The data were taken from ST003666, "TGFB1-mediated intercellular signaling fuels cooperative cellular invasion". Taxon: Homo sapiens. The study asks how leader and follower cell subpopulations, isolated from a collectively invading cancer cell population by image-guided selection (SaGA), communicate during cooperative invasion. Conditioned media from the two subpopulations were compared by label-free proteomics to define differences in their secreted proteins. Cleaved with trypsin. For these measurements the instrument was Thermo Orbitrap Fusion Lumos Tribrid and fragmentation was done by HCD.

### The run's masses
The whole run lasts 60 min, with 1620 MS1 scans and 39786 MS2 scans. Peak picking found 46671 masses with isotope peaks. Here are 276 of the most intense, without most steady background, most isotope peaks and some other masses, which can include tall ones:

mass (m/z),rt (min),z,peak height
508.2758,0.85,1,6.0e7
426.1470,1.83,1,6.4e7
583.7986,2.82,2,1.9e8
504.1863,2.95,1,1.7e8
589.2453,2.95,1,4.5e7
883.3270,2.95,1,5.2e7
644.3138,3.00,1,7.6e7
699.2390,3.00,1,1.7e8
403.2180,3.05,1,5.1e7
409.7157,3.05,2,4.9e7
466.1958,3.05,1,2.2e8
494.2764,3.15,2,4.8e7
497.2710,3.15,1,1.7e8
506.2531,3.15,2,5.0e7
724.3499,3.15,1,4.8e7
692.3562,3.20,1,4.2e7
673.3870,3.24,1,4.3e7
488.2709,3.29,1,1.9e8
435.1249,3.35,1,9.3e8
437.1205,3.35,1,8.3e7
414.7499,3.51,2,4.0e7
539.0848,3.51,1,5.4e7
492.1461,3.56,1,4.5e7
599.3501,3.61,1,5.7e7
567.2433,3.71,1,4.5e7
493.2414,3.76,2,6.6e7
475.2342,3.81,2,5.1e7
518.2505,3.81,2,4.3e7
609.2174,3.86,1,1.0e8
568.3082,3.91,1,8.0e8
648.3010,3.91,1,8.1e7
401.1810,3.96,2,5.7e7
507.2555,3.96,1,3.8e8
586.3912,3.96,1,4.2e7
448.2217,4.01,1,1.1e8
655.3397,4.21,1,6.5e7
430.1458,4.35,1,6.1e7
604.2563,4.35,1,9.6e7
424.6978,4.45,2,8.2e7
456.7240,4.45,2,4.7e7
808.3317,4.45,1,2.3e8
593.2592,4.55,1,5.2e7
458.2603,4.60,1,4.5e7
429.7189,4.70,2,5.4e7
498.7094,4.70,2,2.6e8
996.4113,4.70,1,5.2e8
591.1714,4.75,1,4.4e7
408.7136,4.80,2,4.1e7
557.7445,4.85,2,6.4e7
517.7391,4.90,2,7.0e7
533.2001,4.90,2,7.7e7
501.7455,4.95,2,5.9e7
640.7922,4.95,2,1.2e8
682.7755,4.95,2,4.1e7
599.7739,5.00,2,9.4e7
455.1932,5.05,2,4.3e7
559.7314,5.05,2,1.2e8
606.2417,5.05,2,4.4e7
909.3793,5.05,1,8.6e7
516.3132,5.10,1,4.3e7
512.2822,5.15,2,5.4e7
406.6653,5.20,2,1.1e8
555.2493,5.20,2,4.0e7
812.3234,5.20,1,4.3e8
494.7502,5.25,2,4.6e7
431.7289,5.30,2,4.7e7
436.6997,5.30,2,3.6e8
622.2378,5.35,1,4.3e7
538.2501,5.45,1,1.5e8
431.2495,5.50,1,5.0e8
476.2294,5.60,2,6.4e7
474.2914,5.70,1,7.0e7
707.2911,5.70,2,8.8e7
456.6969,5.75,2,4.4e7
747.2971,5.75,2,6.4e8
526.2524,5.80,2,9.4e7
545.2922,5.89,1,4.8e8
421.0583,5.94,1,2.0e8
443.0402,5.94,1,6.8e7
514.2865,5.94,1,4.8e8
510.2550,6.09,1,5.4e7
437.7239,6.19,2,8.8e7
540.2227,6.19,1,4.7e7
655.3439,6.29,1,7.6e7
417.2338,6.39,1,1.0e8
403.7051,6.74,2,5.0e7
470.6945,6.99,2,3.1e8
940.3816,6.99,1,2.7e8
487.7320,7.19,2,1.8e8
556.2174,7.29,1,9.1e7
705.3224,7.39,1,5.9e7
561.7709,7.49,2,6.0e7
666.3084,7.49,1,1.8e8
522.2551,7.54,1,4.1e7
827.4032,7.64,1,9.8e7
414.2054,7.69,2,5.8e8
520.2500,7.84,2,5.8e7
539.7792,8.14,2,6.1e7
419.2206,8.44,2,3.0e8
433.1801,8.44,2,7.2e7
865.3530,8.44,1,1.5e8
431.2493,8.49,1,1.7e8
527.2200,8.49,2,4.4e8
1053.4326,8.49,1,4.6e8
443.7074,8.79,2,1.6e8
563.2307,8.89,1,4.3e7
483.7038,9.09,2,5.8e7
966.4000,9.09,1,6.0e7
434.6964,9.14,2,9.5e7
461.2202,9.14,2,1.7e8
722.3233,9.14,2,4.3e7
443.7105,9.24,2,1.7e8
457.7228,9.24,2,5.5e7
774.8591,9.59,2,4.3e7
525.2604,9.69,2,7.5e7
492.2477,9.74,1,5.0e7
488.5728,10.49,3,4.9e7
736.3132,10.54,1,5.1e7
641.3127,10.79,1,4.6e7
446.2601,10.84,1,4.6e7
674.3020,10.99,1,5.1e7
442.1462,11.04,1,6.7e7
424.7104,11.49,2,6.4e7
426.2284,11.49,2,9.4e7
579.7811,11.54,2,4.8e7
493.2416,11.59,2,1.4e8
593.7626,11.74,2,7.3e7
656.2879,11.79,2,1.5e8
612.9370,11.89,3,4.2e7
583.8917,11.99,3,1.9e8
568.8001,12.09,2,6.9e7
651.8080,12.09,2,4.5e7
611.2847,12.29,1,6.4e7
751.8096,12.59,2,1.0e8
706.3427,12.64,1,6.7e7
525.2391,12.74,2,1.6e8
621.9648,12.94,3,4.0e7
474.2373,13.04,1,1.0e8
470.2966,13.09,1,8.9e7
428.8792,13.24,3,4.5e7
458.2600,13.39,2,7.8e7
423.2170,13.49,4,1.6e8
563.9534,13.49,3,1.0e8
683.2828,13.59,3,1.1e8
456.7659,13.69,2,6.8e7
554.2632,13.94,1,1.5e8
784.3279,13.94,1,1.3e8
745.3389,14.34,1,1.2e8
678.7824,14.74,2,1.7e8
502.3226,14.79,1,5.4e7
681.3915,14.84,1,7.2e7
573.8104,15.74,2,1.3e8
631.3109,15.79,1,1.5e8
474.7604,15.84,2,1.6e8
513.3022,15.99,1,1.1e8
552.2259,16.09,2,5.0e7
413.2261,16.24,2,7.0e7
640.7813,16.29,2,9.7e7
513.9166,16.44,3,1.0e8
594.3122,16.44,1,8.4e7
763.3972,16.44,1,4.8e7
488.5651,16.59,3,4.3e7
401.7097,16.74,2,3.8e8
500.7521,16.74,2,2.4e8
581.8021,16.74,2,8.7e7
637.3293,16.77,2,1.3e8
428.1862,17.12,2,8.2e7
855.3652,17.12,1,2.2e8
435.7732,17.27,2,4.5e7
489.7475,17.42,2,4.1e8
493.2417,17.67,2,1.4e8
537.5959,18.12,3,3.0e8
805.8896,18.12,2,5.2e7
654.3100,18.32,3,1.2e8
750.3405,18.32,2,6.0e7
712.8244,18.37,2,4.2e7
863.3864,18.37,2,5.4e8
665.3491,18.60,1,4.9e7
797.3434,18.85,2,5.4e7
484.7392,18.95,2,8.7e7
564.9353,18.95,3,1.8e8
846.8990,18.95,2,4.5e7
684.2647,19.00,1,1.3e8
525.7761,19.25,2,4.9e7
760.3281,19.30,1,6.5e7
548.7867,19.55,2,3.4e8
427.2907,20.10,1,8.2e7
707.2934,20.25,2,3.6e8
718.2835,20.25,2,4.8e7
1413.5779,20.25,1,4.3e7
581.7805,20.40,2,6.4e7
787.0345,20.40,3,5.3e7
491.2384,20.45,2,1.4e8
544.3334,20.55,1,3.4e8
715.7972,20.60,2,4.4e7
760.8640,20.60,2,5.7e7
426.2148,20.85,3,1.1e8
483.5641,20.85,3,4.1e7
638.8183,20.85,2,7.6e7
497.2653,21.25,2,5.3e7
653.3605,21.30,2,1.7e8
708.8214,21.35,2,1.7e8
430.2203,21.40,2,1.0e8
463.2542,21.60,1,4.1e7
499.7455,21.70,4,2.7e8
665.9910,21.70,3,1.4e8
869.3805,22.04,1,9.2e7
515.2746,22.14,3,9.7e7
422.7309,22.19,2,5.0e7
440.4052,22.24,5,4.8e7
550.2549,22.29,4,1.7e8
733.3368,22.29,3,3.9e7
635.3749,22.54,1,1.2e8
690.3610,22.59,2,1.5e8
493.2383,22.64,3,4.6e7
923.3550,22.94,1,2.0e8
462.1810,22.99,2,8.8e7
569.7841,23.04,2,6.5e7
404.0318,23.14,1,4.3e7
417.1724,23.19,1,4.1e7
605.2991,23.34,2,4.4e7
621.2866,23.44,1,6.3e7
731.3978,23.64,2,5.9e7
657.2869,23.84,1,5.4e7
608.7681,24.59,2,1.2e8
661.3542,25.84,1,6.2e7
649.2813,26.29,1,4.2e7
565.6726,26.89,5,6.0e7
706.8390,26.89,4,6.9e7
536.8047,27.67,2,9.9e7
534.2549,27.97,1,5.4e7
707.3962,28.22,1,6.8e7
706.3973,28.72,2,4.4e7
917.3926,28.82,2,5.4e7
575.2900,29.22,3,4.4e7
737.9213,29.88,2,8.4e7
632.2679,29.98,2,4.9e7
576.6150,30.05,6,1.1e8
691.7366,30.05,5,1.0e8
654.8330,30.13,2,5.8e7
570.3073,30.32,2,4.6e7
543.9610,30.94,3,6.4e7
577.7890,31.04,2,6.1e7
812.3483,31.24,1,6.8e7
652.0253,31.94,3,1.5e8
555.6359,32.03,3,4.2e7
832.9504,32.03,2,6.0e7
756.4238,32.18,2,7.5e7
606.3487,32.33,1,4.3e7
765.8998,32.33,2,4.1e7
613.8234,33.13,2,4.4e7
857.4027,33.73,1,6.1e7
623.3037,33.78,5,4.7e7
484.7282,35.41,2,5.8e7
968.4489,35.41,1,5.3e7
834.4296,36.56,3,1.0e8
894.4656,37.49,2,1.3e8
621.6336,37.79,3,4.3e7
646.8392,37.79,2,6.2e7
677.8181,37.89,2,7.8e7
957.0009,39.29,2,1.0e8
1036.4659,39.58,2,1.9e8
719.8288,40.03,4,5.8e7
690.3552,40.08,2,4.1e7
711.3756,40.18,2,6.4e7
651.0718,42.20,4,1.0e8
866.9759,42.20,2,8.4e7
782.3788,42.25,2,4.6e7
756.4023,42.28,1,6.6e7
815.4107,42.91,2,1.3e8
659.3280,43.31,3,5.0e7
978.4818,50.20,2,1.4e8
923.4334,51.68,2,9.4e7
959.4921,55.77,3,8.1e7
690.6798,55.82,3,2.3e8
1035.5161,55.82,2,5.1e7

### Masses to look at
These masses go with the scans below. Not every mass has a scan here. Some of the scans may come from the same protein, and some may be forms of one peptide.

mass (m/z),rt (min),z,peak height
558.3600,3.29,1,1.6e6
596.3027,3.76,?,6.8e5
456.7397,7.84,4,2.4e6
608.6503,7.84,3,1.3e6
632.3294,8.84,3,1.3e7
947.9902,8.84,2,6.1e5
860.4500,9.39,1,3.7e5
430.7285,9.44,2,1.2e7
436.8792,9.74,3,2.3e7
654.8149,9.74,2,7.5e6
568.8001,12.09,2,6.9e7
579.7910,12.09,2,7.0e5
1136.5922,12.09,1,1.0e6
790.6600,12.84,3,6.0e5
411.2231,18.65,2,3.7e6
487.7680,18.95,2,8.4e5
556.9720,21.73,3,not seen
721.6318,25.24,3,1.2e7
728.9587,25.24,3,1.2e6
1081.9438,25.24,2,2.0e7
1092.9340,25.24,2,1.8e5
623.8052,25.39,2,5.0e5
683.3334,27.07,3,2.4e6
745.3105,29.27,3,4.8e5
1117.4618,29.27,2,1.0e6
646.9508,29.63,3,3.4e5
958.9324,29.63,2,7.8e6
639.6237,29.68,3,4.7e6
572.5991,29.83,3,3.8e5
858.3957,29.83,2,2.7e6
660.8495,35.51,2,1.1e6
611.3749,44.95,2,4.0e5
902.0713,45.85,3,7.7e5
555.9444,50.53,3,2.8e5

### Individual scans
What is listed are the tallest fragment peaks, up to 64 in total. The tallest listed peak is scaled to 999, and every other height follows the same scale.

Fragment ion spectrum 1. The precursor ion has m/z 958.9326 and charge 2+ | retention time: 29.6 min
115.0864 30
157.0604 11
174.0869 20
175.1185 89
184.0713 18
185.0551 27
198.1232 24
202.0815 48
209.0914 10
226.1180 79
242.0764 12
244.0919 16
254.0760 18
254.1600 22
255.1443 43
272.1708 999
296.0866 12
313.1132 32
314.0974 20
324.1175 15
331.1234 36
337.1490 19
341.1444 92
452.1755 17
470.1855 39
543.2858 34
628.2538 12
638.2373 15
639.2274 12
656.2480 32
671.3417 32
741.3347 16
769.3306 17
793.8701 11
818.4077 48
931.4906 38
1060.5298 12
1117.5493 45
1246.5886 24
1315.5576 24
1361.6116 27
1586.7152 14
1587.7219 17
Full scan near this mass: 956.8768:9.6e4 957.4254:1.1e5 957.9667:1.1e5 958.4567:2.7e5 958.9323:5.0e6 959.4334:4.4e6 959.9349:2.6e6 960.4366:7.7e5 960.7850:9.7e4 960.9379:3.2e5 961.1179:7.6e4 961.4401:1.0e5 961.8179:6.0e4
Explained peaks:
  175.1185 y1 +R
  272.1708 y2 +P
  543.2858 y5 +GVD
  671.3417 y6 +Q
  818.4077 y7 +F
  931.4906 y8 +L
  1060.5298 y9 +E
  1117.5493 y10 +G
  1246.5886 y11 +E
  1361.6116 y12 +D
  1586.7152 y14 +PQ
  793.8701 y14(2+)
  202.0815 b2 +NS
  331.1234 b3 +E
  254.1600 y2-18
  255.1443 y2-17
  184.0713 b2-18
  185.0551 b2-17
  313.1132 b3-18
  314.0974 b3-17
  174.0869 a2
  198.1232 internal PQ-28
  226.1180 internal PQ
  244.0919 internal QD
  341.1444 internal PQD
  470.1855 internal EPQD
  656.2480 internal PQDEGE
  1587.7219 y14 iso1
Putative peptide: NSEPQDEGELFQGVDPR
Reliability: 0.99
Protein: Neurosecretory protein VGF (VGF, O15240)

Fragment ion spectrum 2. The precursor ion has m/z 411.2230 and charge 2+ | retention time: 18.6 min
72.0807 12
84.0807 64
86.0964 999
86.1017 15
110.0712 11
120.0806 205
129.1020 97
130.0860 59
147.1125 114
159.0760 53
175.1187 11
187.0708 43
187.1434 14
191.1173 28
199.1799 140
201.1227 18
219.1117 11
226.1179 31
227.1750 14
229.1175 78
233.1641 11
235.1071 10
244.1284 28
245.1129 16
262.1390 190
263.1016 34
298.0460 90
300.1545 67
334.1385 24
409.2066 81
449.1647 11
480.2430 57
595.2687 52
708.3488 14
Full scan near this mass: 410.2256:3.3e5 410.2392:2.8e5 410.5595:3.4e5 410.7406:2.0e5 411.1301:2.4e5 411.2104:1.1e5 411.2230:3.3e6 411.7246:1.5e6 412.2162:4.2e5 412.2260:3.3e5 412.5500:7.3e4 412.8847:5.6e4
Explained peaks:
  147.1125 y1 +K
  262.1390 y2 +D
  409.2066 y3 +F
  480.2430 y4 +A
  595.2687 y5 +D
  708.3488 y6 +L
  227.1750 b2 +IL
  129.1020 y1-18
  130.0860 y1-17
  244.1284 y2-18
  245.1129 y2-17
  199.1799 a2
  159.0760 internal DA-28
  187.0708 internal DA
  191.1173 internal AF-28
  201.1227 internal LD-28
  219.1117 internal AF
  229.1175 internal LD
  235.1071 internal FD-28
  263.1016 internal FD
  300.1545 internal LDA
  334.1385 internal DAF
  449.1647 internal DAFD
  84.0807 immonium K-17
  86.0964 immonium L/I
  120.0806 immonium F
Putative peptide: ILDAFDK
Reliability: 0.99
Protein: Prosaposin (PSAP, P07602)

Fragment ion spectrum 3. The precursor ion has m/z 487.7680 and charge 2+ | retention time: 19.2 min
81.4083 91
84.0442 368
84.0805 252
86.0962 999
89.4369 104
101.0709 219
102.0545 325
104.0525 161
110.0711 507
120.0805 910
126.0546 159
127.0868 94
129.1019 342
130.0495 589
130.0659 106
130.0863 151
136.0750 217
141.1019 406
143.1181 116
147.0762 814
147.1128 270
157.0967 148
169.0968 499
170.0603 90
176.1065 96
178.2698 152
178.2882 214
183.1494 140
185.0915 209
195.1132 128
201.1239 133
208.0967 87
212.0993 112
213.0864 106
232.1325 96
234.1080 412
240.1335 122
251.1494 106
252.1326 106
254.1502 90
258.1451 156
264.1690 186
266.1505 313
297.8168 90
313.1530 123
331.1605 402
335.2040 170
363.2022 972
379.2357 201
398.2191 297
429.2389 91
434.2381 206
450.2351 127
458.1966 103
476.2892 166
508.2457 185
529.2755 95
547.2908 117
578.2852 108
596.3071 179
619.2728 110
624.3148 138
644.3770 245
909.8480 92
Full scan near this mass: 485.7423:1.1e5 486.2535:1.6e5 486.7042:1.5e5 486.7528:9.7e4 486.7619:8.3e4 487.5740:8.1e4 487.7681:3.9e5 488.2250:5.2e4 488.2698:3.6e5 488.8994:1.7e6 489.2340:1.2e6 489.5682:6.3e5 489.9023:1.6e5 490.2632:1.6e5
Explained peaks:
  147.0762 y1 +Q
  234.1080 y2 +S
  331.1605 y3 +P
  596.3071 y6 +PPA
  169.0968 b2 +AP
  379.2357 b4 +LP
  476.2892 b5 +P
  644.3770 b7 +PA
  130.0495 y1-17
  313.1530 y3-18
  264.1690 b3-18
  141.1019 a2
  266.1505 internal PPA
  363.2022 internal PPPA
  450.2351 internal PPAPS
  547.2908 internal PPPAPS
  84.0442 immonium Q-17
  86.0962 immonium L/I
  101.0709 immonium Q
Putative peptide: APLPPPAPSQ
Reliability: 0.95
Protein: Neurosecretory protein VGF (VGF, O15240) (or a close relative)

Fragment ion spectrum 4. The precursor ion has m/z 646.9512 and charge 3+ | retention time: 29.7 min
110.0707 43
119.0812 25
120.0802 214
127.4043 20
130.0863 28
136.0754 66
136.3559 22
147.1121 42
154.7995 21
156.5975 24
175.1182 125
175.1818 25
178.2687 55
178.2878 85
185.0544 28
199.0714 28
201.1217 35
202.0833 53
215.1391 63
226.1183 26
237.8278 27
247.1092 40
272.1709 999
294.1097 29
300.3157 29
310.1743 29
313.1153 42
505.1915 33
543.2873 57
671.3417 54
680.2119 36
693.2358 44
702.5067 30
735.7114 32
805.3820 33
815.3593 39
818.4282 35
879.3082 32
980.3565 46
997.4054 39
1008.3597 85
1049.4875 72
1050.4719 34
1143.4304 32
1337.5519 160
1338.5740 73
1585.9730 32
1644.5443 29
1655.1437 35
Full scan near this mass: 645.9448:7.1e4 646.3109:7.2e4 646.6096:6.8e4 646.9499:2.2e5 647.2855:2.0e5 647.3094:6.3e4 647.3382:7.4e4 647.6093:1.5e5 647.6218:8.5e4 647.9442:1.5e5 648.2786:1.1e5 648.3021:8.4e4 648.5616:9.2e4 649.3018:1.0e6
Compared with scan 1, the neutral mass is about 21.98 Da heavier. Recurring here: that scan's b2, y1, y2, y5 and y6.
Explained peaks:
  175.1182 y1 +R
  272.1709 y2 +P
  543.2873 y5 +GVD
  671.3417 y6 +Q
  818.4282 y7 +F
  202.0833 b2 +NS
  693.2358 b6
  879.3082 b8 +EG
  1008.3597 b9 +E
  185.0544 b2-17
  980.3565 a9
  226.1183 internal PQ
  120.0802 immonium F
Putative peptide: NSEPQDEGELFQGVDPR with a sodium ion in place of a proton (+21.982 Da); the site is not settled
Reliability: 0.90
Protein: Neurosecretory protein VGF (VGF, O15240)

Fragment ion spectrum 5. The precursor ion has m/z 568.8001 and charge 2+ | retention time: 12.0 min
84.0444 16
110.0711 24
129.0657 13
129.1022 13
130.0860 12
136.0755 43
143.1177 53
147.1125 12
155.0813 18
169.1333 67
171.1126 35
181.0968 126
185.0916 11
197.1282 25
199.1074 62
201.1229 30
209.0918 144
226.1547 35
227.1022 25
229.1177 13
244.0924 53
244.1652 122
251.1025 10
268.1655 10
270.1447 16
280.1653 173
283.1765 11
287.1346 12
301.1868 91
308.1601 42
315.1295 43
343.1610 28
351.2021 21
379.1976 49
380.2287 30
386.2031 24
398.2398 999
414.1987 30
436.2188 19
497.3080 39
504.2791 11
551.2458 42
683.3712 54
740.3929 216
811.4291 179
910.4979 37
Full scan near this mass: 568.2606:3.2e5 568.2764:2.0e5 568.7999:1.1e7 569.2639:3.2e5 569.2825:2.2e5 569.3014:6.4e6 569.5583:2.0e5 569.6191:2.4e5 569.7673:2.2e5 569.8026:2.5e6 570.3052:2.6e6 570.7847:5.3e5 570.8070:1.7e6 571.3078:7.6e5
Explained peaks:
  147.1125 y1 +K
  244.1652 y2 +P
  301.1868 y3 +G
  398.2398 y4 +P
  497.3080 y5 +V
  683.3712 y7 +DA
  740.3929 y8 +G
  811.4291 y9 +A
  910.4979 y10 +V
  504.2791 y11(2+) +P
  227.1022 b2 +EP
  129.1022 y1-18
  130.0860 y1-17
  226.1547 y2-18
  283.1765 y3-18
  380.2287 y4-18
  209.0918 b2-18
  308.1601 b3-18
  379.1976 b4-18
  436.2188 b5-18
  551.2458 b6-18
  199.1074 a2
  129.0657 internal AG
  143.1177 internal VA-28
  155.0813 internal PG
  169.1333 internal PV-28
  171.1126 internal VA
  197.1282 internal PV
  244.0924 internal AGD
  268.1655 internal PVA
  315.1295 internal AGDA
  343.1610 internal VAGD
  351.2021 internal VPGP
  84.0444 immonium E-18
Putative peptide: EPVAGDAVPGPK
Reliability: 0.99
Protein: Neurosecretory protein VGF (VGF, O15240)

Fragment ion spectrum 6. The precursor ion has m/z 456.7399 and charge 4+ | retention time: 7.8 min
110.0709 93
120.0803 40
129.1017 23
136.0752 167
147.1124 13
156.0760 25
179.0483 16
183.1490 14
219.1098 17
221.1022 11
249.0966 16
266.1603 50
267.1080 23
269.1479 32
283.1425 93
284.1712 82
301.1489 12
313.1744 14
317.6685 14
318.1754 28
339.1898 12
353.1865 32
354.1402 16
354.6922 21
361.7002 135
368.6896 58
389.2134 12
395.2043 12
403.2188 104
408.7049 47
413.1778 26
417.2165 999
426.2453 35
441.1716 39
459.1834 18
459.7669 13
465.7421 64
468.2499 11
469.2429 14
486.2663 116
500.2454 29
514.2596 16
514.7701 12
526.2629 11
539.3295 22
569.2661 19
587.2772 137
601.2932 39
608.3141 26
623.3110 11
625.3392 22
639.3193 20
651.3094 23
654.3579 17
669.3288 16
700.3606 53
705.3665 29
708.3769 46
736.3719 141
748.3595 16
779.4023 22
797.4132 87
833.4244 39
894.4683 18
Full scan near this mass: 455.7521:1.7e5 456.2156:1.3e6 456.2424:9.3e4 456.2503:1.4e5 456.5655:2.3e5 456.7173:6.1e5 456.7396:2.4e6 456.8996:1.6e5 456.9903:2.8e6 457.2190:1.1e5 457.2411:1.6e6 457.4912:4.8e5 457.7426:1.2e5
Explained peaks:
  147.1124 y1 +K
  284.1712 y2 +H
  500.2454 y4 +SE
  587.2772 y5 +S
  700.3606 y6 +L
  797.4132 y7 +P
  894.4683 y8 +P
  317.6685 b6(2+)
  705.3665 b7 +A
  353.1865 b7(2+)
  833.4244 b8 +Q
  417.2165 b8(2+)
  465.7421 b9(2+) +P
  129.1017 y1-18
  266.1603 y2-18
  395.2043 y3-18
  569.2661 y5-18
  779.4023 y7-18
  408.7049 b8-17(2+)
  249.0966 internal EH-18
  267.1080 internal EH
  354.1402 internal SEH
  441.1716 internal SSEH
  608.3141 internal PGRPEA
  651.3094 internal PLSSEH
  110.0709 immonium H
Putative peptide: PPGRPEAQPPPLSSEHK
Reliability: 0.99
Protein: Neurosecretory protein VGF (VGF, O15240)

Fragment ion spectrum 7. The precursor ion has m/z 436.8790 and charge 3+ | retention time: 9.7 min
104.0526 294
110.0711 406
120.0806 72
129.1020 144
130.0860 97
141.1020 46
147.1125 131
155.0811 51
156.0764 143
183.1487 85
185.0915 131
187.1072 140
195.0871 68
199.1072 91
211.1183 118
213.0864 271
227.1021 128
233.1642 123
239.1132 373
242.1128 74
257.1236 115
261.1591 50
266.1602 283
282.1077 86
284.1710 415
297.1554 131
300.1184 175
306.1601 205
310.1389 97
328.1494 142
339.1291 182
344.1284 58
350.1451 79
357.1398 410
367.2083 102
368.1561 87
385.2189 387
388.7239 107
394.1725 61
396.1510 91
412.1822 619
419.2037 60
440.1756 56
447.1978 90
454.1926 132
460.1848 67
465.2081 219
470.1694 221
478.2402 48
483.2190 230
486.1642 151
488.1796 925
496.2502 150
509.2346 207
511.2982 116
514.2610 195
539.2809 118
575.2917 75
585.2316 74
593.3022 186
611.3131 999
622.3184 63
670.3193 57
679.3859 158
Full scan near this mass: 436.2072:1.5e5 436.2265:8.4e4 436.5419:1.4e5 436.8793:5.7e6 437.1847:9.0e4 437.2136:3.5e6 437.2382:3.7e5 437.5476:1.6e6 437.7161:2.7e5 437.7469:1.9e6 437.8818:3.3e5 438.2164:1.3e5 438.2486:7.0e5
Explained peaks:
  147.1125 y1 +K
  284.1710 y2 +H
  385.2189 y3 +T
  514.2610 y4 +E
  611.3131 y5 +P
  306.1601 y5(2+)
  344.1284 b3 +MPD
  488.1796 b5 +SG
  585.2316 b6 +P
  129.1020 y1-18
  130.0860 y1-17
  266.1602 y2-18
  367.2083 y3-18
  496.2502 y4-18
  593.3022 y5-18
  297.1554 y5-18(2+)
  470.1694 b5-18
  460.1848 a5
  155.0811 internal GP
  185.0915 internal PD-28
  199.1072 internal PE-28
  211.1183 internal TH-28
  213.0864 internal PD
  227.1021 internal PE
  239.1132 internal TH
  242.1128 internal SGP
  282.1077 internal PDS-18
  300.1184 internal PDS
  310.1389 internal PET-18
  328.1494 internal PET
  350.1451 internal ETH-18
  357.1398 internal PDSG
  368.1561 internal ETH
  454.1926 internal PDSGP
  465.2081 internal PETH
  104.0526 immonium M
  110.0711 immonium H
Putative peptide: MPDSGPLPETHK
Reliability: 0.99
Protein: Neurosecretory protein VGF (VGF, O15240)

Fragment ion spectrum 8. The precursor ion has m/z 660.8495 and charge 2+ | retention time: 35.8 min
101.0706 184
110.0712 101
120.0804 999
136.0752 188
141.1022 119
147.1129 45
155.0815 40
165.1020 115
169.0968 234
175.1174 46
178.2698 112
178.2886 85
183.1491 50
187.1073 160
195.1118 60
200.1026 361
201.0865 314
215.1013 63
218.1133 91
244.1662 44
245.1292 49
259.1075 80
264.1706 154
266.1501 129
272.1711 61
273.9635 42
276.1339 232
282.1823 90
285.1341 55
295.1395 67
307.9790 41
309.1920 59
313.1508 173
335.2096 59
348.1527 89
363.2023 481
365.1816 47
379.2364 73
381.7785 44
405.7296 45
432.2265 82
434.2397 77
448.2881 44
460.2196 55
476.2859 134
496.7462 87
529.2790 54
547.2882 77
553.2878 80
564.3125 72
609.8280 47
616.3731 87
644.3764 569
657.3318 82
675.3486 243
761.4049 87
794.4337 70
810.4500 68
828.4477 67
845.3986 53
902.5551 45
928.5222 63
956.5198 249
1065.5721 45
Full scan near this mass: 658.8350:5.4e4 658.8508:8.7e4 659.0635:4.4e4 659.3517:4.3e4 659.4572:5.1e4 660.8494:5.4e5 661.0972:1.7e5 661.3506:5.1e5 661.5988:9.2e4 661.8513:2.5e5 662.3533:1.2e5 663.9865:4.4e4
Relative to scan 3, the neutral mass is about 346.16 Da heavier. The peaks in common include scan 3's b2, b4, b5 and b7.
Explained peaks:
  218.1133 y2 +QA
  365.1816 y3 +F
  169.0968 b2 +AP
  282.1823 b3 +L
  379.2364 b4 +P
  476.2859 b5 +P
  644.3764 b7 +PA
  956.5198 b10 +PSQ
  200.1026 y2-18
  201.0865 y2-17
  348.1527 y3-17
  264.1706 b3-18
  810.4500 b9-18
  141.1022 a2
  448.2881 a5
  928.5222 a10
  195.1118 internal PP
  266.1501 internal PPA
  276.1339 internal QF
  295.1395 internal PSQ-18
  313.1508 internal PSQ
  363.2023 internal PPPA
  460.2196 internal PSQF
  547.2882 internal PPPAPS
  101.0706 immonium Q
  120.0804 immonium F
Putative peptide: APLPPPAPSQFQA
Reliability: 0.99
Protein: Neurosecretory protein VGF (VGF, O15240)

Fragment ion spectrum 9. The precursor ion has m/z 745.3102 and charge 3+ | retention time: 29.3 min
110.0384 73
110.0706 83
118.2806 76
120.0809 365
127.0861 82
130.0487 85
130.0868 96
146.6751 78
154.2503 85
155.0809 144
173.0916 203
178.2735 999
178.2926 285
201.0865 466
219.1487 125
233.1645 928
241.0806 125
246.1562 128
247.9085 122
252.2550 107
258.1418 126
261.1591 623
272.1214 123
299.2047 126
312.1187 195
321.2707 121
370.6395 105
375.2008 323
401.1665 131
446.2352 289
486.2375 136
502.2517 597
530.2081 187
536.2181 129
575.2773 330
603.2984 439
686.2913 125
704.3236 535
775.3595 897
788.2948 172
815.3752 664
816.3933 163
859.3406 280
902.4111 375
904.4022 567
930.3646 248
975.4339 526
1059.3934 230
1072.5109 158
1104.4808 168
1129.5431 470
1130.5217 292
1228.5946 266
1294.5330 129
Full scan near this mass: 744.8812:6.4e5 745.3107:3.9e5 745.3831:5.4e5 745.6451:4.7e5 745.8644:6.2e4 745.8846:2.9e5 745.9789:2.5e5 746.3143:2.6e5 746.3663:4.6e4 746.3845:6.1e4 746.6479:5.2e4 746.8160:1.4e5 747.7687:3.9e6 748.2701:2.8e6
Explained peaks:
  246.1562 y2 +RA
  375.2008 y3 +E
  446.2352 y4 +A
  575.2773 y5 +E
  704.3236 y6 +E
  775.3595 y7 +A
  904.4022 y8 +E
  975.4339 y9 +A
  1104.4808 y10 +E
  530.2081 b5
  788.2948 b7 +EE
  859.3406 b8 +A
  930.3646 b9 +A
  258.1418 a3
  401.1665 internal EEAA
Putative peptide: VGEEDEEAAEAEAEAEEAERA
Reliability: 0.99
Protein: Neurosecretory protein VGF (VGF, O15240)

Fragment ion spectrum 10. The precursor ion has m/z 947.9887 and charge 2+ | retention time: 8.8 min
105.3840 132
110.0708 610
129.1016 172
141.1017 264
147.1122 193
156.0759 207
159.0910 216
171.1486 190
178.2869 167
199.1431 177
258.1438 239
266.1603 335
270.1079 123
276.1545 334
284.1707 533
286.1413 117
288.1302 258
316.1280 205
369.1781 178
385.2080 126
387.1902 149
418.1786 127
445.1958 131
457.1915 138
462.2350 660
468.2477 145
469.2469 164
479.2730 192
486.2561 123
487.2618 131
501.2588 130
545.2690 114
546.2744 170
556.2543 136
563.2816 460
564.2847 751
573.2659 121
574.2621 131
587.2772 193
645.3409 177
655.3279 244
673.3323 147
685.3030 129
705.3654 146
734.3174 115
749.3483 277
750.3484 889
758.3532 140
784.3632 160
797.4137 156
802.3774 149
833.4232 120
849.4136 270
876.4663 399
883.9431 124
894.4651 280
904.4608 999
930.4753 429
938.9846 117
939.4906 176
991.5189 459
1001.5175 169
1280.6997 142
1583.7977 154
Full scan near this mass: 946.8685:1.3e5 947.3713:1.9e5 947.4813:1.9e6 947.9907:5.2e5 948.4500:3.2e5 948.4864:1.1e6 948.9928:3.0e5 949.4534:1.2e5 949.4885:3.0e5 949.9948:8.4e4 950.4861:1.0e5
Against scan 6, the neutral mass is about 71.03 Da heavier. Shared peaks include scan 6's y1, y2, y5, y7 and y8. Shifted by that mass, divided by the ion's charge: that scan's b8 to 904.4608 (b9 here), b9(2+) to 501.2588 (b10(2+) here).
Explained peaks:
  147.1122 y1 +K
  284.1707 y2 +H
  587.2772 y5 +SSE
  797.4137 y7 +PL
  894.4651 y8 +P
  991.5189 y9 +P
  479.2730 b5
  705.3654 b7 +PE
  904.4608 b9 +AQ
  1001.5175 b10 +P
  501.2588 b10(2+)
  129.1016 y1-18
  266.1603 y2-18
  487.2618 y9-18(2+)
  141.1017 a2
  876.4663 a9
  938.9846 precursor-18(2+)
  385.2080 internal PLSS
  110.0708 immonium H
  939.4906 precursor-18(2+) iso1
Putative peptide: APPGRPEAQPPPLSSEHK
Reliability: 0.85
Protein: Neurosecretory protein VGF (VGF, O15240)

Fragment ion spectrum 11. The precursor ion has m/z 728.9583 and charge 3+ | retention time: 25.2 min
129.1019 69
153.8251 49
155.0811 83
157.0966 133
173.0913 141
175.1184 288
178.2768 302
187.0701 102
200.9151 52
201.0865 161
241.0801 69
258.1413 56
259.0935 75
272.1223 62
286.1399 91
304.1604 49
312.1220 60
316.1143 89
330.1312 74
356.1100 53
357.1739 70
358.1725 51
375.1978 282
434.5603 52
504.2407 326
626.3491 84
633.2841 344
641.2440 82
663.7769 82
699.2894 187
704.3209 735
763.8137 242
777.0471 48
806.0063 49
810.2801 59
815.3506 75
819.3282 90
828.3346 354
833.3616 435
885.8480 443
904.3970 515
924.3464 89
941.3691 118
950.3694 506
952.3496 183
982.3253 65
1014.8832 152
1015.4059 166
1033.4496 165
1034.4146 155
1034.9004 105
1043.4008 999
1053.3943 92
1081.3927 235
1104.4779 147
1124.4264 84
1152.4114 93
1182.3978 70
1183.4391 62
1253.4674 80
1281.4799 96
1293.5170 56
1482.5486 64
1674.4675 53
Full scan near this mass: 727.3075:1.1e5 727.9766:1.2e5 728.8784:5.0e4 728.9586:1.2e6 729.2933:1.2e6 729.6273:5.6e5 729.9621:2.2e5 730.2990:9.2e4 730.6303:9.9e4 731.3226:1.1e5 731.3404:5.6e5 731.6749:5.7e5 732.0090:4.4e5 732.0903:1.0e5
Explained peaks:
  175.1184 y1 +R
  304.1604 y2 +E
  375.1978 y3 +A
  504.2407 y4 +E
  633.2841 y5 +E
  704.3209 y6 +A
  833.3616 y7 +E
  904.3970 y8 +A
  1033.4496 y9 +E
  1104.4779 y10 +A
  663.7769 y12(2+) +AE[Cation:Na]
  699.2894 y13(2+) +A
  763.8137 y14(2+) +E
  828.3346 y15(2+) +E
  885.8480 y16(2+) +D
  950.3694 y17(2+) +E
  1014.8832 y18(2+) +E
  1043.4008 y19(2+) +G
  157.0966 b2 +VG
  286.1399 b3 +E
  1081.3927 b10
  1281.4799 b12 +AE
  358.1725 y3-17
  815.3506 y7-18
  819.3282 y15-18(2+)
  941.3691 y17-18(2+)
  1034.9004 y19-17(2+)
  641.2440 b6-18
  129.1019 a2
  258.1413 a3
  1053.3943 a10
  173.0913 internal EA-28
  187.0701 internal GE
  201.0865 internal EA
  241.0801 internal EE-18
  259.0935 internal EE
  272.1223 internal EAA
  316.1143 internal GEE
  330.1312 internal EEA
Putative peptide: VGEEDEEAAEAEAEAEEAER plus a sodium ion in place of a proton (+21.982 Da), site not determined
Reliability: 0.90
Protein: Neurosecretory protein VGF (VGF, O15240)

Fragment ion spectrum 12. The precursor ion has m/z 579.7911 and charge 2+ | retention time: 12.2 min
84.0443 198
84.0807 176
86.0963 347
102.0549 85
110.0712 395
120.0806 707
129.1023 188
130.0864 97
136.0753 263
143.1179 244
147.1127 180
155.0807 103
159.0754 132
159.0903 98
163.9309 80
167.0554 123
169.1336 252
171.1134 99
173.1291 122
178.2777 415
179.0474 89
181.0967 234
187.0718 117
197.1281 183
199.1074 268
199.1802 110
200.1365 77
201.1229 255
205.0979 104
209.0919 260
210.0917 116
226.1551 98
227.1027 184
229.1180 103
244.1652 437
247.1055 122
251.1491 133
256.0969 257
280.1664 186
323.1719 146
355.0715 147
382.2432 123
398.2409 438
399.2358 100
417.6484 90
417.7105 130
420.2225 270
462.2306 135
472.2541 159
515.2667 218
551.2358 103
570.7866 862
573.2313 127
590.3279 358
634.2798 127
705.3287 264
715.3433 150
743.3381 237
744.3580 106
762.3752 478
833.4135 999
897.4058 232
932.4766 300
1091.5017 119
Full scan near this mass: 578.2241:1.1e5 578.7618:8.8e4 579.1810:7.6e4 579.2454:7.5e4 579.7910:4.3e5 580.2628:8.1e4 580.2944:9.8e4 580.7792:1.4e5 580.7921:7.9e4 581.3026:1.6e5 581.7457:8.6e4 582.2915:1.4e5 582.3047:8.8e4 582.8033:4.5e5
Explained peaks: none made
Putative peptide: no confident match

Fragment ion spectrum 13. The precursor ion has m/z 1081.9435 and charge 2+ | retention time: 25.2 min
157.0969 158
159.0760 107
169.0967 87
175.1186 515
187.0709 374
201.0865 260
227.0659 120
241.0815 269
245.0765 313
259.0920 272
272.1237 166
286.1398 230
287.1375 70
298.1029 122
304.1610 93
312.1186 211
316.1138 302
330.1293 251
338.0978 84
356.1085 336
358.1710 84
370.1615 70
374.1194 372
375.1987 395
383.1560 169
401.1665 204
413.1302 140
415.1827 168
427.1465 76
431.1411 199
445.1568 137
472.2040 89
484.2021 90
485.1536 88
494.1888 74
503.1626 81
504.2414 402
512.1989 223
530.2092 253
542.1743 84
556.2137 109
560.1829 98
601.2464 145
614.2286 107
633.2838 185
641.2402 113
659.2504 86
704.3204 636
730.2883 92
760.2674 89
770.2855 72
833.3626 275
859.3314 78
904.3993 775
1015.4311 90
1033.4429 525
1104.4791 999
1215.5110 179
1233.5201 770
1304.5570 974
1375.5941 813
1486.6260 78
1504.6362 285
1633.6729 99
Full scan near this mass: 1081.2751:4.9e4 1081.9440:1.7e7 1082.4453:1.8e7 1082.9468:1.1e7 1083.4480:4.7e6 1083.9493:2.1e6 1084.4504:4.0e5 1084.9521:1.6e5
Compared with scan 11, the neutral mass is about 21.98 Da lighter. The peaks in common include that scan's y3, y4, y5, y6, y7, y8, y9 and y10.
Explained peaks:
  175.1186 y1 +R
  304.1610 y2 +E
  375.1987 y3 +A
  504.2414 y4 +E
  633.2838 y5 +E
  704.3204 y6 +A
  833.3626 y7 +E
  904.3993 y8 +A
  1033.4429 y9 +E
  1104.4791 y10 +A
  1233.5201 y11 +E
  1304.5570 y12 +A
  1375.5941 y13 +A
  1504.6362 y14 +E
  1633.6729 y15 +E
  157.0969 b2 +VG
  286.1398 b3 +E
  415.1827 b4 +E
  530.2092 b5 +D
  659.2504 b6 +E
  859.3314 b8 +EA
  287.1375 y2-17
  358.1710 y3-17
  1015.4311 y9-18
  1215.5110 y11-18
  1486.6260 y14-18
  512.1989 b5-18
  641.2402 b6-18
  770.2855 b7-18
  159.0760 internal GE-28
  187.0709 internal GE
  201.0865 internal EA
  227.0659 internal ED-18
  241.0815 internal EE-18
  245.0765 internal ED
  259.0920 internal EE
  272.1237 internal EAA
  298.1029 internal GEE-18
  312.1186 internal EEA-18
  316.1138 internal GEE
  330.1293 internal EEA
  356.1085 internal EED-18
  374.1194 internal EED
  401.1665 internal EEAA
  431.1411 internal GEED
  445.1568 internal DEEA
  503.1626 internal EEDE
Putative peptide: VGEEDEEAAEAEAEAEEAER
Reliability: 0.99
Protein: Neurosecretory protein VGF (VGF, O15240)

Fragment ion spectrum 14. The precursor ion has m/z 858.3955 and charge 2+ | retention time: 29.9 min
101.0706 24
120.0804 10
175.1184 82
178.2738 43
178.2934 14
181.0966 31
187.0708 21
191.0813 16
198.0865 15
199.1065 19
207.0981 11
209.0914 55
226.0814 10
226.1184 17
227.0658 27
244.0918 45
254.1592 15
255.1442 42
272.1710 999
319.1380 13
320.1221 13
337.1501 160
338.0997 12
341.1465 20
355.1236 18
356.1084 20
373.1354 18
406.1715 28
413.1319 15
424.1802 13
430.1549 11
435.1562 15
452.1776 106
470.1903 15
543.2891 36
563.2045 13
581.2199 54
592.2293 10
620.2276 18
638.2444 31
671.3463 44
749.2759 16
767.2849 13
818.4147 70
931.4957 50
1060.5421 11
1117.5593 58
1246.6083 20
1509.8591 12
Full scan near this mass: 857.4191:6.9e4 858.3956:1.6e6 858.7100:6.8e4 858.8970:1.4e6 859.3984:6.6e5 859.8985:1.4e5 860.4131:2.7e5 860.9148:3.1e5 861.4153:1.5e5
Against scan 1, this peptide measures about 201.07 Da lighter. The peaks in common include scan 1's y2, y5, y6, y7, y8, y9, y10 and y11.
Explained peaks:
  175.1184 y1 +R
  272.1710 y2 +P
  543.2891 y5 +GVD
  671.3463 y6 +Q
  818.4147 y7 +F
  931.4957 y8 +L
  1060.5421 y9 +E
  1117.5593 y10 +G
  1246.6083 y11 +E
  470.1903 b4
  254.1592 y2-18
  255.1442 y2-17
  209.0914 b2-18
  337.1501 b3-18
  452.1776 b4-18
  581.2199 b5-18
  638.2444 b6-18
  767.2849 b7-18
  199.1065 a2
  187.0708 internal EG
  226.1184 internal PQ
  244.0918 internal QD
  341.1465 internal PQD
  355.1236 internal QDE-18
  373.1354 internal QDE
  430.1549 internal QDEG
  101.0706 immonium Q
  120.0804 immonium F
Putative peptide: EPQDEGELFQGVDPR
Reliability: 0.99
Protein: Neurosecretory protein VGF (VGF, O15240)

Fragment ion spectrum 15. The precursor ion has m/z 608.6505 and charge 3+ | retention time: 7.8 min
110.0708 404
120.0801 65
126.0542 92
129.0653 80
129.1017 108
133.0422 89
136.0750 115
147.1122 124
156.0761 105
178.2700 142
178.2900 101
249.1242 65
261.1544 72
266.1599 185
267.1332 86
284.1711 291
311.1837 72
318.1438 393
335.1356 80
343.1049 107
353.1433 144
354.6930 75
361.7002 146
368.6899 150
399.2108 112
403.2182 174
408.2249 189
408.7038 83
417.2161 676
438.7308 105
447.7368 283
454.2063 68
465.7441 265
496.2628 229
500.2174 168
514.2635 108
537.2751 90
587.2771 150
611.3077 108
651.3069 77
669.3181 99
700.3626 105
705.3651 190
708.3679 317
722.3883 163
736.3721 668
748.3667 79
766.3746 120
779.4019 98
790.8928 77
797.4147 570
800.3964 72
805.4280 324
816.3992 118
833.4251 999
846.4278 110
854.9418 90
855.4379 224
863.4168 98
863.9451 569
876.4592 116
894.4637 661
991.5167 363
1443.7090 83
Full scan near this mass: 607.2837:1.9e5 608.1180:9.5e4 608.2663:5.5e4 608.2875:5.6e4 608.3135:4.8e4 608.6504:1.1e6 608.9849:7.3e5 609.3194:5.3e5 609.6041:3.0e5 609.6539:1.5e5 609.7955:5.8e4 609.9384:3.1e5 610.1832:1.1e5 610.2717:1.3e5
Same neutral mass as scan 6, in a different charge state and at about the same time. The peaks in common include that scan's b8(2+), b9(2+), y1, y2, y5, y6, y7 and y8.
Explained peaks:
  147.1122 y1 +K
  284.1711 y2 +H
  587.2771 y5 +SSE
  700.3626 y6 +L
  797.4147 y7 +P
  399.2108 y7(2+)
  894.4637 y8 +P
  447.7368 y8(2+)
  991.5167 y9 +P
  496.2628 y9(2+)
  863.9451 y16(2+)
  705.3651 b7
  833.4251 b8 +Q
  417.2161 b8(2+)
  465.7441 b9(2+) +P
  514.2635 b10(2+) +P
  129.1017 y1-18
  266.1599 y2-18
  779.4019 y7-18
  876.4592 y8-18
  438.7308 y8-18(2+)
  854.9418 y16-18(2+)
  855.4379 y16-17(2+)
  816.3992 b8-17
  408.7038 b8-17(2+)
  805.4280 a8
  311.1837 internal PGR
  537.2751 internal PGRPE
  651.3069 internal PLSSEH
  110.0708 immonium H
Putative peptide: PPGRPEAQPPPLSSEHK
Reliability: 0.98
Protein: Neurosecretory protein VGF (VGF, O15240)

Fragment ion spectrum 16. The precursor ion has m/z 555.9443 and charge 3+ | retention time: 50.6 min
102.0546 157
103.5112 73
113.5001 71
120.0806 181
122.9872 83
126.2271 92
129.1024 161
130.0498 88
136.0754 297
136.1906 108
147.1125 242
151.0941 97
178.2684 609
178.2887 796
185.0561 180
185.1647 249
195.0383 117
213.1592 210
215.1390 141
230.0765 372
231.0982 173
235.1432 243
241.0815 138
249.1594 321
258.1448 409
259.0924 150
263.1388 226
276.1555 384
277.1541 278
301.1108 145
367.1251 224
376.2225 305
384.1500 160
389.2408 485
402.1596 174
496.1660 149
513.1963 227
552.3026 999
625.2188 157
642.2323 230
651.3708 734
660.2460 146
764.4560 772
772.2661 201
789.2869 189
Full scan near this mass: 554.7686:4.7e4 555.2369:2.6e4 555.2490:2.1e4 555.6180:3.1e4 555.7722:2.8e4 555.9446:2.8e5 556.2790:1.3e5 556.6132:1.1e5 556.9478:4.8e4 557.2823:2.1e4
Explained peaks:
  147.1125 y1 +K
  276.1555 y2 +E
  389.2408 y3 +L
  552.3026 y4 +Y
  651.3708 y5 +V
  764.4560 y6 +L
  230.0765 b2 +DN
  301.1108 b3 +A
  402.1596 b4 +T
  660.2460 b6 +EE
  789.2869 b7 +E
  129.1024 y1-18
  258.1448 y2-18
  384.1500 b4-18
  513.1963 b5-18
  642.2323 b6-18
  772.2661 b7-17
  185.1647 internal LV-28
  213.1592 internal LV
  231.0982 internal TE
  235.1432 internal VY-28
  241.0815 internal EE-18
  249.1594 internal YL-28
  259.0924 internal EE
  263.1388 internal VY
  277.1541 internal YL
  376.2225 internal LVY
  102.0546 immonium E
  136.0754 immonium Y
Putative peptide: DNATEEEILVYLEK
Reliability: 0.99
Protein: Prosaposin (PSAP, P07602)

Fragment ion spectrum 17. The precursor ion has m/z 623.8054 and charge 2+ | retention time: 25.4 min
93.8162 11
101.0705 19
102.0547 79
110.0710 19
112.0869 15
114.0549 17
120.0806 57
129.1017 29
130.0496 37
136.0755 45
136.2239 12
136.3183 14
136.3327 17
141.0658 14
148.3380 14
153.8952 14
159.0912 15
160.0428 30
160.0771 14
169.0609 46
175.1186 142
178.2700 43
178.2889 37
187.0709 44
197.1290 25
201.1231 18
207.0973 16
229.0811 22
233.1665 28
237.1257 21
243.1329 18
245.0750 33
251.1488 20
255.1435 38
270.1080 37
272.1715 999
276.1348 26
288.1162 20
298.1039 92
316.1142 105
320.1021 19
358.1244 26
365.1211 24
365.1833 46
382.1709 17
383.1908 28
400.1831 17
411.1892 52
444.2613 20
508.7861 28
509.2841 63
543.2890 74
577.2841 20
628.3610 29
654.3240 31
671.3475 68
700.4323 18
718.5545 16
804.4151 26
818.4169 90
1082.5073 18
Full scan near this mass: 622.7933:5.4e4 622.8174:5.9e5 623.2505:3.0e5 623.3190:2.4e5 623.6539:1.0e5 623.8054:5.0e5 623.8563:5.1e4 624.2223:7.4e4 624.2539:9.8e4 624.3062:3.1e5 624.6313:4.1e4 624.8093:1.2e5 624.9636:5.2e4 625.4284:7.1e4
Against scan 14, this peptide measures about 469.18 Da lighter. Recurring here: scan 14's y1, y2, y5, y6 and y7.
Explained peaks:
  175.1186 y1 +R
  272.1715 y2 +P
  543.2890 y5 +GVD
  671.3475 y6 +Q
  818.4169 y7 +F
  187.0709 b2 +EG
  316.1142 b3 +E
  255.1435 y2-17
  654.3240 y6-17
  169.0609 b2-18
  298.1039 b3-18
  411.1892 b4-18
  102.0547 a1
  288.1162 a3
  243.1329 internal EL
  276.1348 internal FQ
  400.1831 internal QGVD
  101.0705 immonium Q
  112.0869 immonium R-17
  120.0806 immonium F
Putative peptide: EGELFQGVDPR
Reliability: 0.99
Protein: Neurosecretory protein VGF (VGF, O15240)

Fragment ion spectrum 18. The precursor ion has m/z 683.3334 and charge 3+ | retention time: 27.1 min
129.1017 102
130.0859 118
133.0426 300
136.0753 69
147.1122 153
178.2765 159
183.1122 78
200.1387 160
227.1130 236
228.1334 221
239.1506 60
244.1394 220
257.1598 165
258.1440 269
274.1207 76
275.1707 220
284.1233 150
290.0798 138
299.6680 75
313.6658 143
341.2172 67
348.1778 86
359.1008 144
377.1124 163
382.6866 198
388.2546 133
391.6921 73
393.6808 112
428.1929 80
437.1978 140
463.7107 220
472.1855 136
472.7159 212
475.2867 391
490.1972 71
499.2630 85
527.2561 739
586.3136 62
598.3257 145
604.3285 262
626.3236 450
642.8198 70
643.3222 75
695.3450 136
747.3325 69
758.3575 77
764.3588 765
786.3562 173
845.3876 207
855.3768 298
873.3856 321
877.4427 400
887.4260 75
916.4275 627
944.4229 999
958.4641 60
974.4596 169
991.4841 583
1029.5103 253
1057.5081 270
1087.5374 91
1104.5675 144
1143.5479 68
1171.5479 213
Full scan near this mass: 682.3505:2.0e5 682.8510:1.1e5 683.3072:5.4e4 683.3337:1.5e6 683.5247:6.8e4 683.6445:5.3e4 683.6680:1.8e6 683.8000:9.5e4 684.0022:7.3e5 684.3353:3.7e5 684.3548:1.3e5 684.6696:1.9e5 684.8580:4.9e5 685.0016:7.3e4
Explained peaks:
  147.1122 y1 +K
  275.1707 y2 +Q
  388.2546 y3 +L
  475.2867 y4 +S
  604.3285 y5 +E
  764.3588 y6 +C[Carbamidomethyl]
  382.6866 y6(2+)
  877.4427 y7 +L
  991.4841 y8 +N
  1104.5675 y9 +L
  244.1394 b2 +SR
  527.2561 b5 +PGE
  626.3236 b6 +V
  313.6658 b6(2+)
  786.3562 b7 +C[Carbamidomethyl]
  393.6808 b7(2+)
  873.3856 b8 +S
  437.1978 b8(2+)
  944.4229 b9 +A
  472.7159 b9(2+)
  1057.5081 b10 +L
  1171.5479 b11 +N
  642.8198 b12(2+) +L
  129.1017 y1-18
  130.0859 y1-17
  257.1598 y2-18
  258.1440 y2-17
  586.3136 y5-18
  747.3325 y6-17
  974.4596 y8-17
  1087.5374 y9-17
  227.1130 b2-17
  855.3768 b8-18
  428.1929 b8-18(2+)
  463.7107 b9-18(2+)
  499.2630 a5
  598.3257 a6
  758.3575 a7
  845.3876 a8
  916.4275 a9
  1029.5103 a10
  1143.5479 a11
  200.1387 internal LN-28
  228.1334 internal LN
  274.1207 internal LC[Carbamidomethyl]
  284.1233 internal PGE
  290.0798 internal C[Carbamidomethyl]E
  341.2172 internal LNL
  359.1008 internal C[Carbamidomethyl]ES-18
  377.1124 internal C[Carbamidomethyl]ES
  490.1972 internal LC[Carbamidomethyl]ES
  133.0426 immonium C(cam)
  643.3222 b12(2+) iso1
Putative peptide: SRPGEVC[Carbamidomethyl]SALNLC[Carbamidomethyl]ESLQK
Reliability: 0.99
Protein: Prosaposin (PSAP, P07602)

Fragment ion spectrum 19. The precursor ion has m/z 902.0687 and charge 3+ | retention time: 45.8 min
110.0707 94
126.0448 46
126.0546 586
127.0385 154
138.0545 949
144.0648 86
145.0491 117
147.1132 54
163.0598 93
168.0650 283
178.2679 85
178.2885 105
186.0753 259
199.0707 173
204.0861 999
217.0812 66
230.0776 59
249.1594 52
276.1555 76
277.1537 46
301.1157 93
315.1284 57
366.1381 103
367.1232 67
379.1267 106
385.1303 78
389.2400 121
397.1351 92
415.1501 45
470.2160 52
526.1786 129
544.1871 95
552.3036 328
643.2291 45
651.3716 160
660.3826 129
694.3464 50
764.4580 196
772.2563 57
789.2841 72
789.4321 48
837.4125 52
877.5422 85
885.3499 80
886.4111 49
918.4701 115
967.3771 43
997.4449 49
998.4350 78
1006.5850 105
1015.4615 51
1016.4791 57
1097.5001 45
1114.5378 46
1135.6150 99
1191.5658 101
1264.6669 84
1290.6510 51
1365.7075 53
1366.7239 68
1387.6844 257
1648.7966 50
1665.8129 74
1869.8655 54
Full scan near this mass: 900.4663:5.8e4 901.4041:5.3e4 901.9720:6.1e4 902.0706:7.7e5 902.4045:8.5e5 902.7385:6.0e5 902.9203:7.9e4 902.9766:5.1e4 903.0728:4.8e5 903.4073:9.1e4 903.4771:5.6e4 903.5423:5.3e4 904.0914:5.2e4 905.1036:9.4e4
Explained peaks: none made
Putative peptide: none found

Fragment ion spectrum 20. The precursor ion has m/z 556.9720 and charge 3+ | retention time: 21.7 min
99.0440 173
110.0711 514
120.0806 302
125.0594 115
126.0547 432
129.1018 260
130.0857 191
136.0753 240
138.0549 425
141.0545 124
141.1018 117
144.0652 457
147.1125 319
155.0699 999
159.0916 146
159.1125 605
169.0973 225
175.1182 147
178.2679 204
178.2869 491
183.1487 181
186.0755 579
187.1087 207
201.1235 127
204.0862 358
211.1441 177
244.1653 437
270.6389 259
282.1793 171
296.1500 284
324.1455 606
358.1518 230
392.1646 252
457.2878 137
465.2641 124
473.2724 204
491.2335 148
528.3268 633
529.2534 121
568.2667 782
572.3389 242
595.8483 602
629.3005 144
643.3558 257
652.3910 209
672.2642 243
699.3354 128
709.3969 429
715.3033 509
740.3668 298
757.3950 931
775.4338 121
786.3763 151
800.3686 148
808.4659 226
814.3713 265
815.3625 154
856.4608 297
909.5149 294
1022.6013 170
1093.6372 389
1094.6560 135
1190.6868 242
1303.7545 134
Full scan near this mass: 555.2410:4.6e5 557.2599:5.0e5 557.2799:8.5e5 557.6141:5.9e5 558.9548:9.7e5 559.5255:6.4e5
Explained peaks:
  147.1125 y1 +K
  244.1653 y2 +P
  473.2724 y4 +TQ
  572.3389 y5 +V
  709.3969 y6 +H
  808.4659 y7 +V
  909.5149 y8 +T
  1022.6013 y9 +L
  1093.6372 y10 +A
  1190.6868 y11 +P
  595.8483 y11(2+)
  211.1441 b2 +LP
  282.1793 b3 +A
  129.1018 y1-18
  130.0857 y1-17
  183.1487 a2
  138.0549 oxonium HexNAc fragment
  144.0652 oxonium HexNAc fragment
  186.0755 oxonium HexNAc-H2O
  204.0862 oxonium HexNAc
  652.3910 Y0(2+)
  110.0711 immonium H
Putative peptide: LPALTVHVTQPK and O-linked sugar of composition HexNAc1Hex1 (+365.132 Da), position not fixed by the fragments
Reliability: 0.90
Protein: Prosaposin (PSAP, P07602)

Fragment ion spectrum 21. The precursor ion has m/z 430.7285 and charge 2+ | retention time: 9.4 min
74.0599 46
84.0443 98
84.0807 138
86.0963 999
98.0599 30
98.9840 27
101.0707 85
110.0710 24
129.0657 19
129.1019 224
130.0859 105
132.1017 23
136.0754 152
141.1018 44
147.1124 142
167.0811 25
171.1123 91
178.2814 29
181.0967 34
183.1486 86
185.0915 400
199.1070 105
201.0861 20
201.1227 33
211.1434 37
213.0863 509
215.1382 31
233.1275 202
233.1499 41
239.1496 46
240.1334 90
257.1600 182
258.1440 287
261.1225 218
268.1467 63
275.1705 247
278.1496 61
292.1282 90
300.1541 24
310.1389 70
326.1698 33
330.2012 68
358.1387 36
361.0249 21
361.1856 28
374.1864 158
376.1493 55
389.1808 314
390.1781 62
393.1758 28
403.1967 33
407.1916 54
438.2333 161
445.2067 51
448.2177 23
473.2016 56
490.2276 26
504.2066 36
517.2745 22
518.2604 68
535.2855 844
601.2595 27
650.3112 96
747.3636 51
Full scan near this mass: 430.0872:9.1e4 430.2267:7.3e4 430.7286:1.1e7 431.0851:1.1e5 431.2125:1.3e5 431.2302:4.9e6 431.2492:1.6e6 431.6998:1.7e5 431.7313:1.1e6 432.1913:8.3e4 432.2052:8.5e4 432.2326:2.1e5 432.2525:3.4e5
Explained peaks:
  147.1124 y1 +K
  275.1705 y2 +Q
  438.2333 y3 +Y
  535.2855 y4 +P
  268.1467 y4(2+)
  650.3112 y5 +D
  747.3636 y6 +P
  374.1864 y6(2+)
  211.1434 b2 +LP
  326.1698 b3 +D
  129.1019 y1-18
  130.0859 y1-17
  257.1600 y2-18
  258.1440 y2-17
  517.2745 y4-18
  518.2604 y4-17
  183.1486 a2
  185.0915 internal PD-28
  213.0863 internal PD
  233.1275 internal PY-28
  261.1225 internal PY
  292.1282 internal YQ
  310.1389 internal PDP
  376.1493 internal DPY
  389.1808 internal PYQ
  473.2016 internal PDPY
  504.2066 internal DPYQ
  601.2595 internal PDPYQ
  84.0443 immonium Q-17
  84.0807 immonium K-17
  86.0963 immonium L/I
  101.0707 immonium Q
  136.0754 immonium Y
Putative peptide: LPDPYQK
Reliability: 0.99
Protein: Prosaposin (PSAP, P07602)

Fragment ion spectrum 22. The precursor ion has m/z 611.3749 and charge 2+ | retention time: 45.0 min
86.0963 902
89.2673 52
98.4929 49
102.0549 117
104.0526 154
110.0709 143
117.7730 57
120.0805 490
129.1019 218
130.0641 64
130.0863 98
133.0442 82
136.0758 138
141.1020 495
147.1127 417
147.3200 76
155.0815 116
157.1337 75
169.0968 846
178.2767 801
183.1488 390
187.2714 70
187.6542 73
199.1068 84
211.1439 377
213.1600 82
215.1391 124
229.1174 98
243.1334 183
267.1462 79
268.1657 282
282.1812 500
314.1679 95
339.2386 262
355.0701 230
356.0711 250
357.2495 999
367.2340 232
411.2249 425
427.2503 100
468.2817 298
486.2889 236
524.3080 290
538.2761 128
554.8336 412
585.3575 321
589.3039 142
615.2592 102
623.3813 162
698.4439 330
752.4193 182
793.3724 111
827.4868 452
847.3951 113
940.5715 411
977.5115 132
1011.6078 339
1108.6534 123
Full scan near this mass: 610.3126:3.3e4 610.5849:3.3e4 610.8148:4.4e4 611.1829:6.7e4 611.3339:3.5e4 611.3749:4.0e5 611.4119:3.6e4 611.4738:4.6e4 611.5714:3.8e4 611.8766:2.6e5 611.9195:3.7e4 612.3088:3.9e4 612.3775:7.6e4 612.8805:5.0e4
Explained peaks:
  147.1127 y1 +K
  357.2495 y3 +PI
  486.2889 y4 +E
  585.3575 y5 +V
  698.4439 y6 +L
  827.4868 y7 +E
  940.5715 y8 +L
  1011.6078 y9 +A
  1108.6534 y10 +P
  554.8336 y10(2+)
  211.1439 b2 +IP
  282.1812 b3 +A
  524.3080 b5 +LE
  129.1019 y1-18
  130.0863 y1-17
  339.2386 y3-18
  468.2817 y4-18
  183.1488 a2
  141.1020 internal PA-28
  169.0968 internal PA
  213.1600 internal LV
  215.1391 internal LE-28
  229.1174 internal VE
  243.1334 internal LE
  411.2249 internal PALE
  86.0963 immonium L/I
  102.0549 immonium E
Putative peptide: IPALELVEPIK
Reliability: 0.99
Protein: Prosaposin (PSAP, P07602)

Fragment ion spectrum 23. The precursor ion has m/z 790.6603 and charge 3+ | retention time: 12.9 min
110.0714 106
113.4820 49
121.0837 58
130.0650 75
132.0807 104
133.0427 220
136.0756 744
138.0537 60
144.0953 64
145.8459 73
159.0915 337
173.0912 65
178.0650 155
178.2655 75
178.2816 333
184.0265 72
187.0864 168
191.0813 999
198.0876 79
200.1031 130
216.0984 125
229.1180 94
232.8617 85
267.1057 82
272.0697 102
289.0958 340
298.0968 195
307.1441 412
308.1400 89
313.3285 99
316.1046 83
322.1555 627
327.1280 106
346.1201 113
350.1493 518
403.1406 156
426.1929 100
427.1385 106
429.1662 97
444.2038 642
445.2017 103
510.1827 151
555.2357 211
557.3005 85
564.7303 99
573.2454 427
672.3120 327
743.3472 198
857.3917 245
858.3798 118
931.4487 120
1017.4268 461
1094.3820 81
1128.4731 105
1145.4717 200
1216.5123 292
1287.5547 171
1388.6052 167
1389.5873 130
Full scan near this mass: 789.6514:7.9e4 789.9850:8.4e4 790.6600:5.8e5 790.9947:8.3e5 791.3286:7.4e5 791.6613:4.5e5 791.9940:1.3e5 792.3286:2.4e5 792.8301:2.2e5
Explained peaks:
  307.1441 y2 +C[Carbamidomethyl]K
  444.2038 y3 +H
  573.2454 y4 +E
  672.3120 y5 +V
  743.3472 y6 +A
  857.3917 y7 +N
  1017.4268 y8 +C[Carbamidomethyl]
  1145.4717 y9 +Q
  1216.5123 y10 +A
  1287.5547 y11 +A
  1388.6052 y12 +T
  350.1493 b2 +YW
  510.1827 b3 +C[Carbamidomethyl]
  426.1929 y3-18
  555.2357 y4-18
  1128.4731 y9-17
  564.7303 y9-17(2+)
  322.1555 a2
  173.0912 internal TA
  198.0876 internal NT-18
  200.1031 internal AQ
  216.0984 internal NT
  229.1180 internal VE
  289.0958 internal C[Carbamidomethyl]Q
  298.0968 internal HC[Carbamidomethyl]
  346.1201 internal C[Carbamidomethyl]NA
  403.1406 internal C[Carbamidomethyl]QN
  427.1385 internal EHC[Carbamidomethyl]
  110.0714 immonium H
  133.0427 immonium C(cam)
  136.0756 immonium Y
  159.0915 immonium W
Putative peptide: YWC[Carbamidomethyl]QNTETAAQC[Carbamidomethyl]NAVEHC[Carbamidomethyl]K
Reliability: 0.99
Protein: Prosaposin (PSAP, P07602)

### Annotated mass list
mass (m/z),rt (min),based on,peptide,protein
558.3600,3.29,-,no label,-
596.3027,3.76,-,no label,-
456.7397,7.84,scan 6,PPGRPEAQPPPLSSEHK,VGF
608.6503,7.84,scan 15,PPGRPEAQPPPLSSEHK,VGF
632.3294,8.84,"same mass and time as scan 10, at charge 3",APPGRPEAQPPPLSSEHK,VGF
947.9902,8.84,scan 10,APPGRPEAQPPPLSSEHK,VGF
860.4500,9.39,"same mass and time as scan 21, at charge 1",LPDPYQK,PSAP
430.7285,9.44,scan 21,LPDPYQK,PSAP
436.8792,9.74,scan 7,MPDSGPLPETHK,VGF
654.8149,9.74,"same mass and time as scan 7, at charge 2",MPDSGPLPETHK,VGF
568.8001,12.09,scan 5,EPVAGDAVPGPK,VGF
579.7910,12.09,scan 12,no label,-
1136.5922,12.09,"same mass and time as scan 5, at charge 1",EPVAGDAVPGPK,VGF
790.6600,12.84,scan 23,YWC[Carbamidomethyl]QNTETAAQC[Carbamidomethyl]NAVEHC[Carbamidomethyl]K,PSAP
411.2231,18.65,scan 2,ILDAFDK,PSAP
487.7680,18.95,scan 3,APLPPPAPSQ,VGF (or a close relative)
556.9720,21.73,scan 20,LPALTVHVTQPK with O-linked sugar of composition HexNAc1Hex1 (+365.132 Da); the site is not settled,PSAP
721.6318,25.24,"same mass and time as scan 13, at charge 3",VGEEDEEAAEAEAEAEEAER,VGF
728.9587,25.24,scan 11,"VGEEDEEAAEAEAEAEEAER, carrying a sodium ion in place of a proton (+21.982 Da) at an undetermined site",VGF
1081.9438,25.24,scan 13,VGEEDEEAAEAEAEAEEAER,VGF
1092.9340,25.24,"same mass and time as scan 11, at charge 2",VGEEDEEAAEAEAEAEEAER with a sodium ion in place of a proton (+21.982 Da) (unlocalised),VGF
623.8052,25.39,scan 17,EGELFQGVDPR,VGF
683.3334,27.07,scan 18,SRPGEVC[Carbamidomethyl]SALNLC[Carbamidomethyl]ESLQK,PSAP
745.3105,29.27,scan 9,VGEEDEEAAEAEAEAEEAERA,VGF
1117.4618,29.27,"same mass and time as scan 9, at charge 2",VGEEDEEAAEAEAEAEEAERA,VGF
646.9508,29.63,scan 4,NSEPQDEGELFQGVDPR + a sodium ion in place of a proton (+21.982 Da) (site open),VGF
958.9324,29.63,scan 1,NSEPQDEGELFQGVDPR,VGF
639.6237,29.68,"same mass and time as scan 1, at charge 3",NSEPQDEGELFQGVDPR,VGF
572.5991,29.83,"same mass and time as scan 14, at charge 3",EPQDEGELFQGVDPR,VGF
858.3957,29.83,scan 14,EPQDEGELFQGVDPR,VGF
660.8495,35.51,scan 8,APLPPPAPSQFQA,VGF
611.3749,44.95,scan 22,IPALELVEPIK,PSAP
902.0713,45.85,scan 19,no label,-
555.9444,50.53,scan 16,DNATEEEILVYLEK,PSAP

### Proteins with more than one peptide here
- Scans 1, 3, 4, 5, 6, 7, 8, 9, 10, 11, 13, 14, 15 and 17: 11 peptides of Neurosecretory protein VGF (VGF, O15240). These scans cover residues 23-52, 64-80, 221-233, 235-246 and 378-398 of its 615 residues. 1 of the peptides could also come from a close relative.
- Scans 2, 16, 18, 20, 21, 22 and 23: 7 peptides of Prosaposin (PSAP, P07602). These scans cover residues 79-92, 126-143, 293-303, 338-344, 393-404, 443-449 and 501-519 of its 524 residues.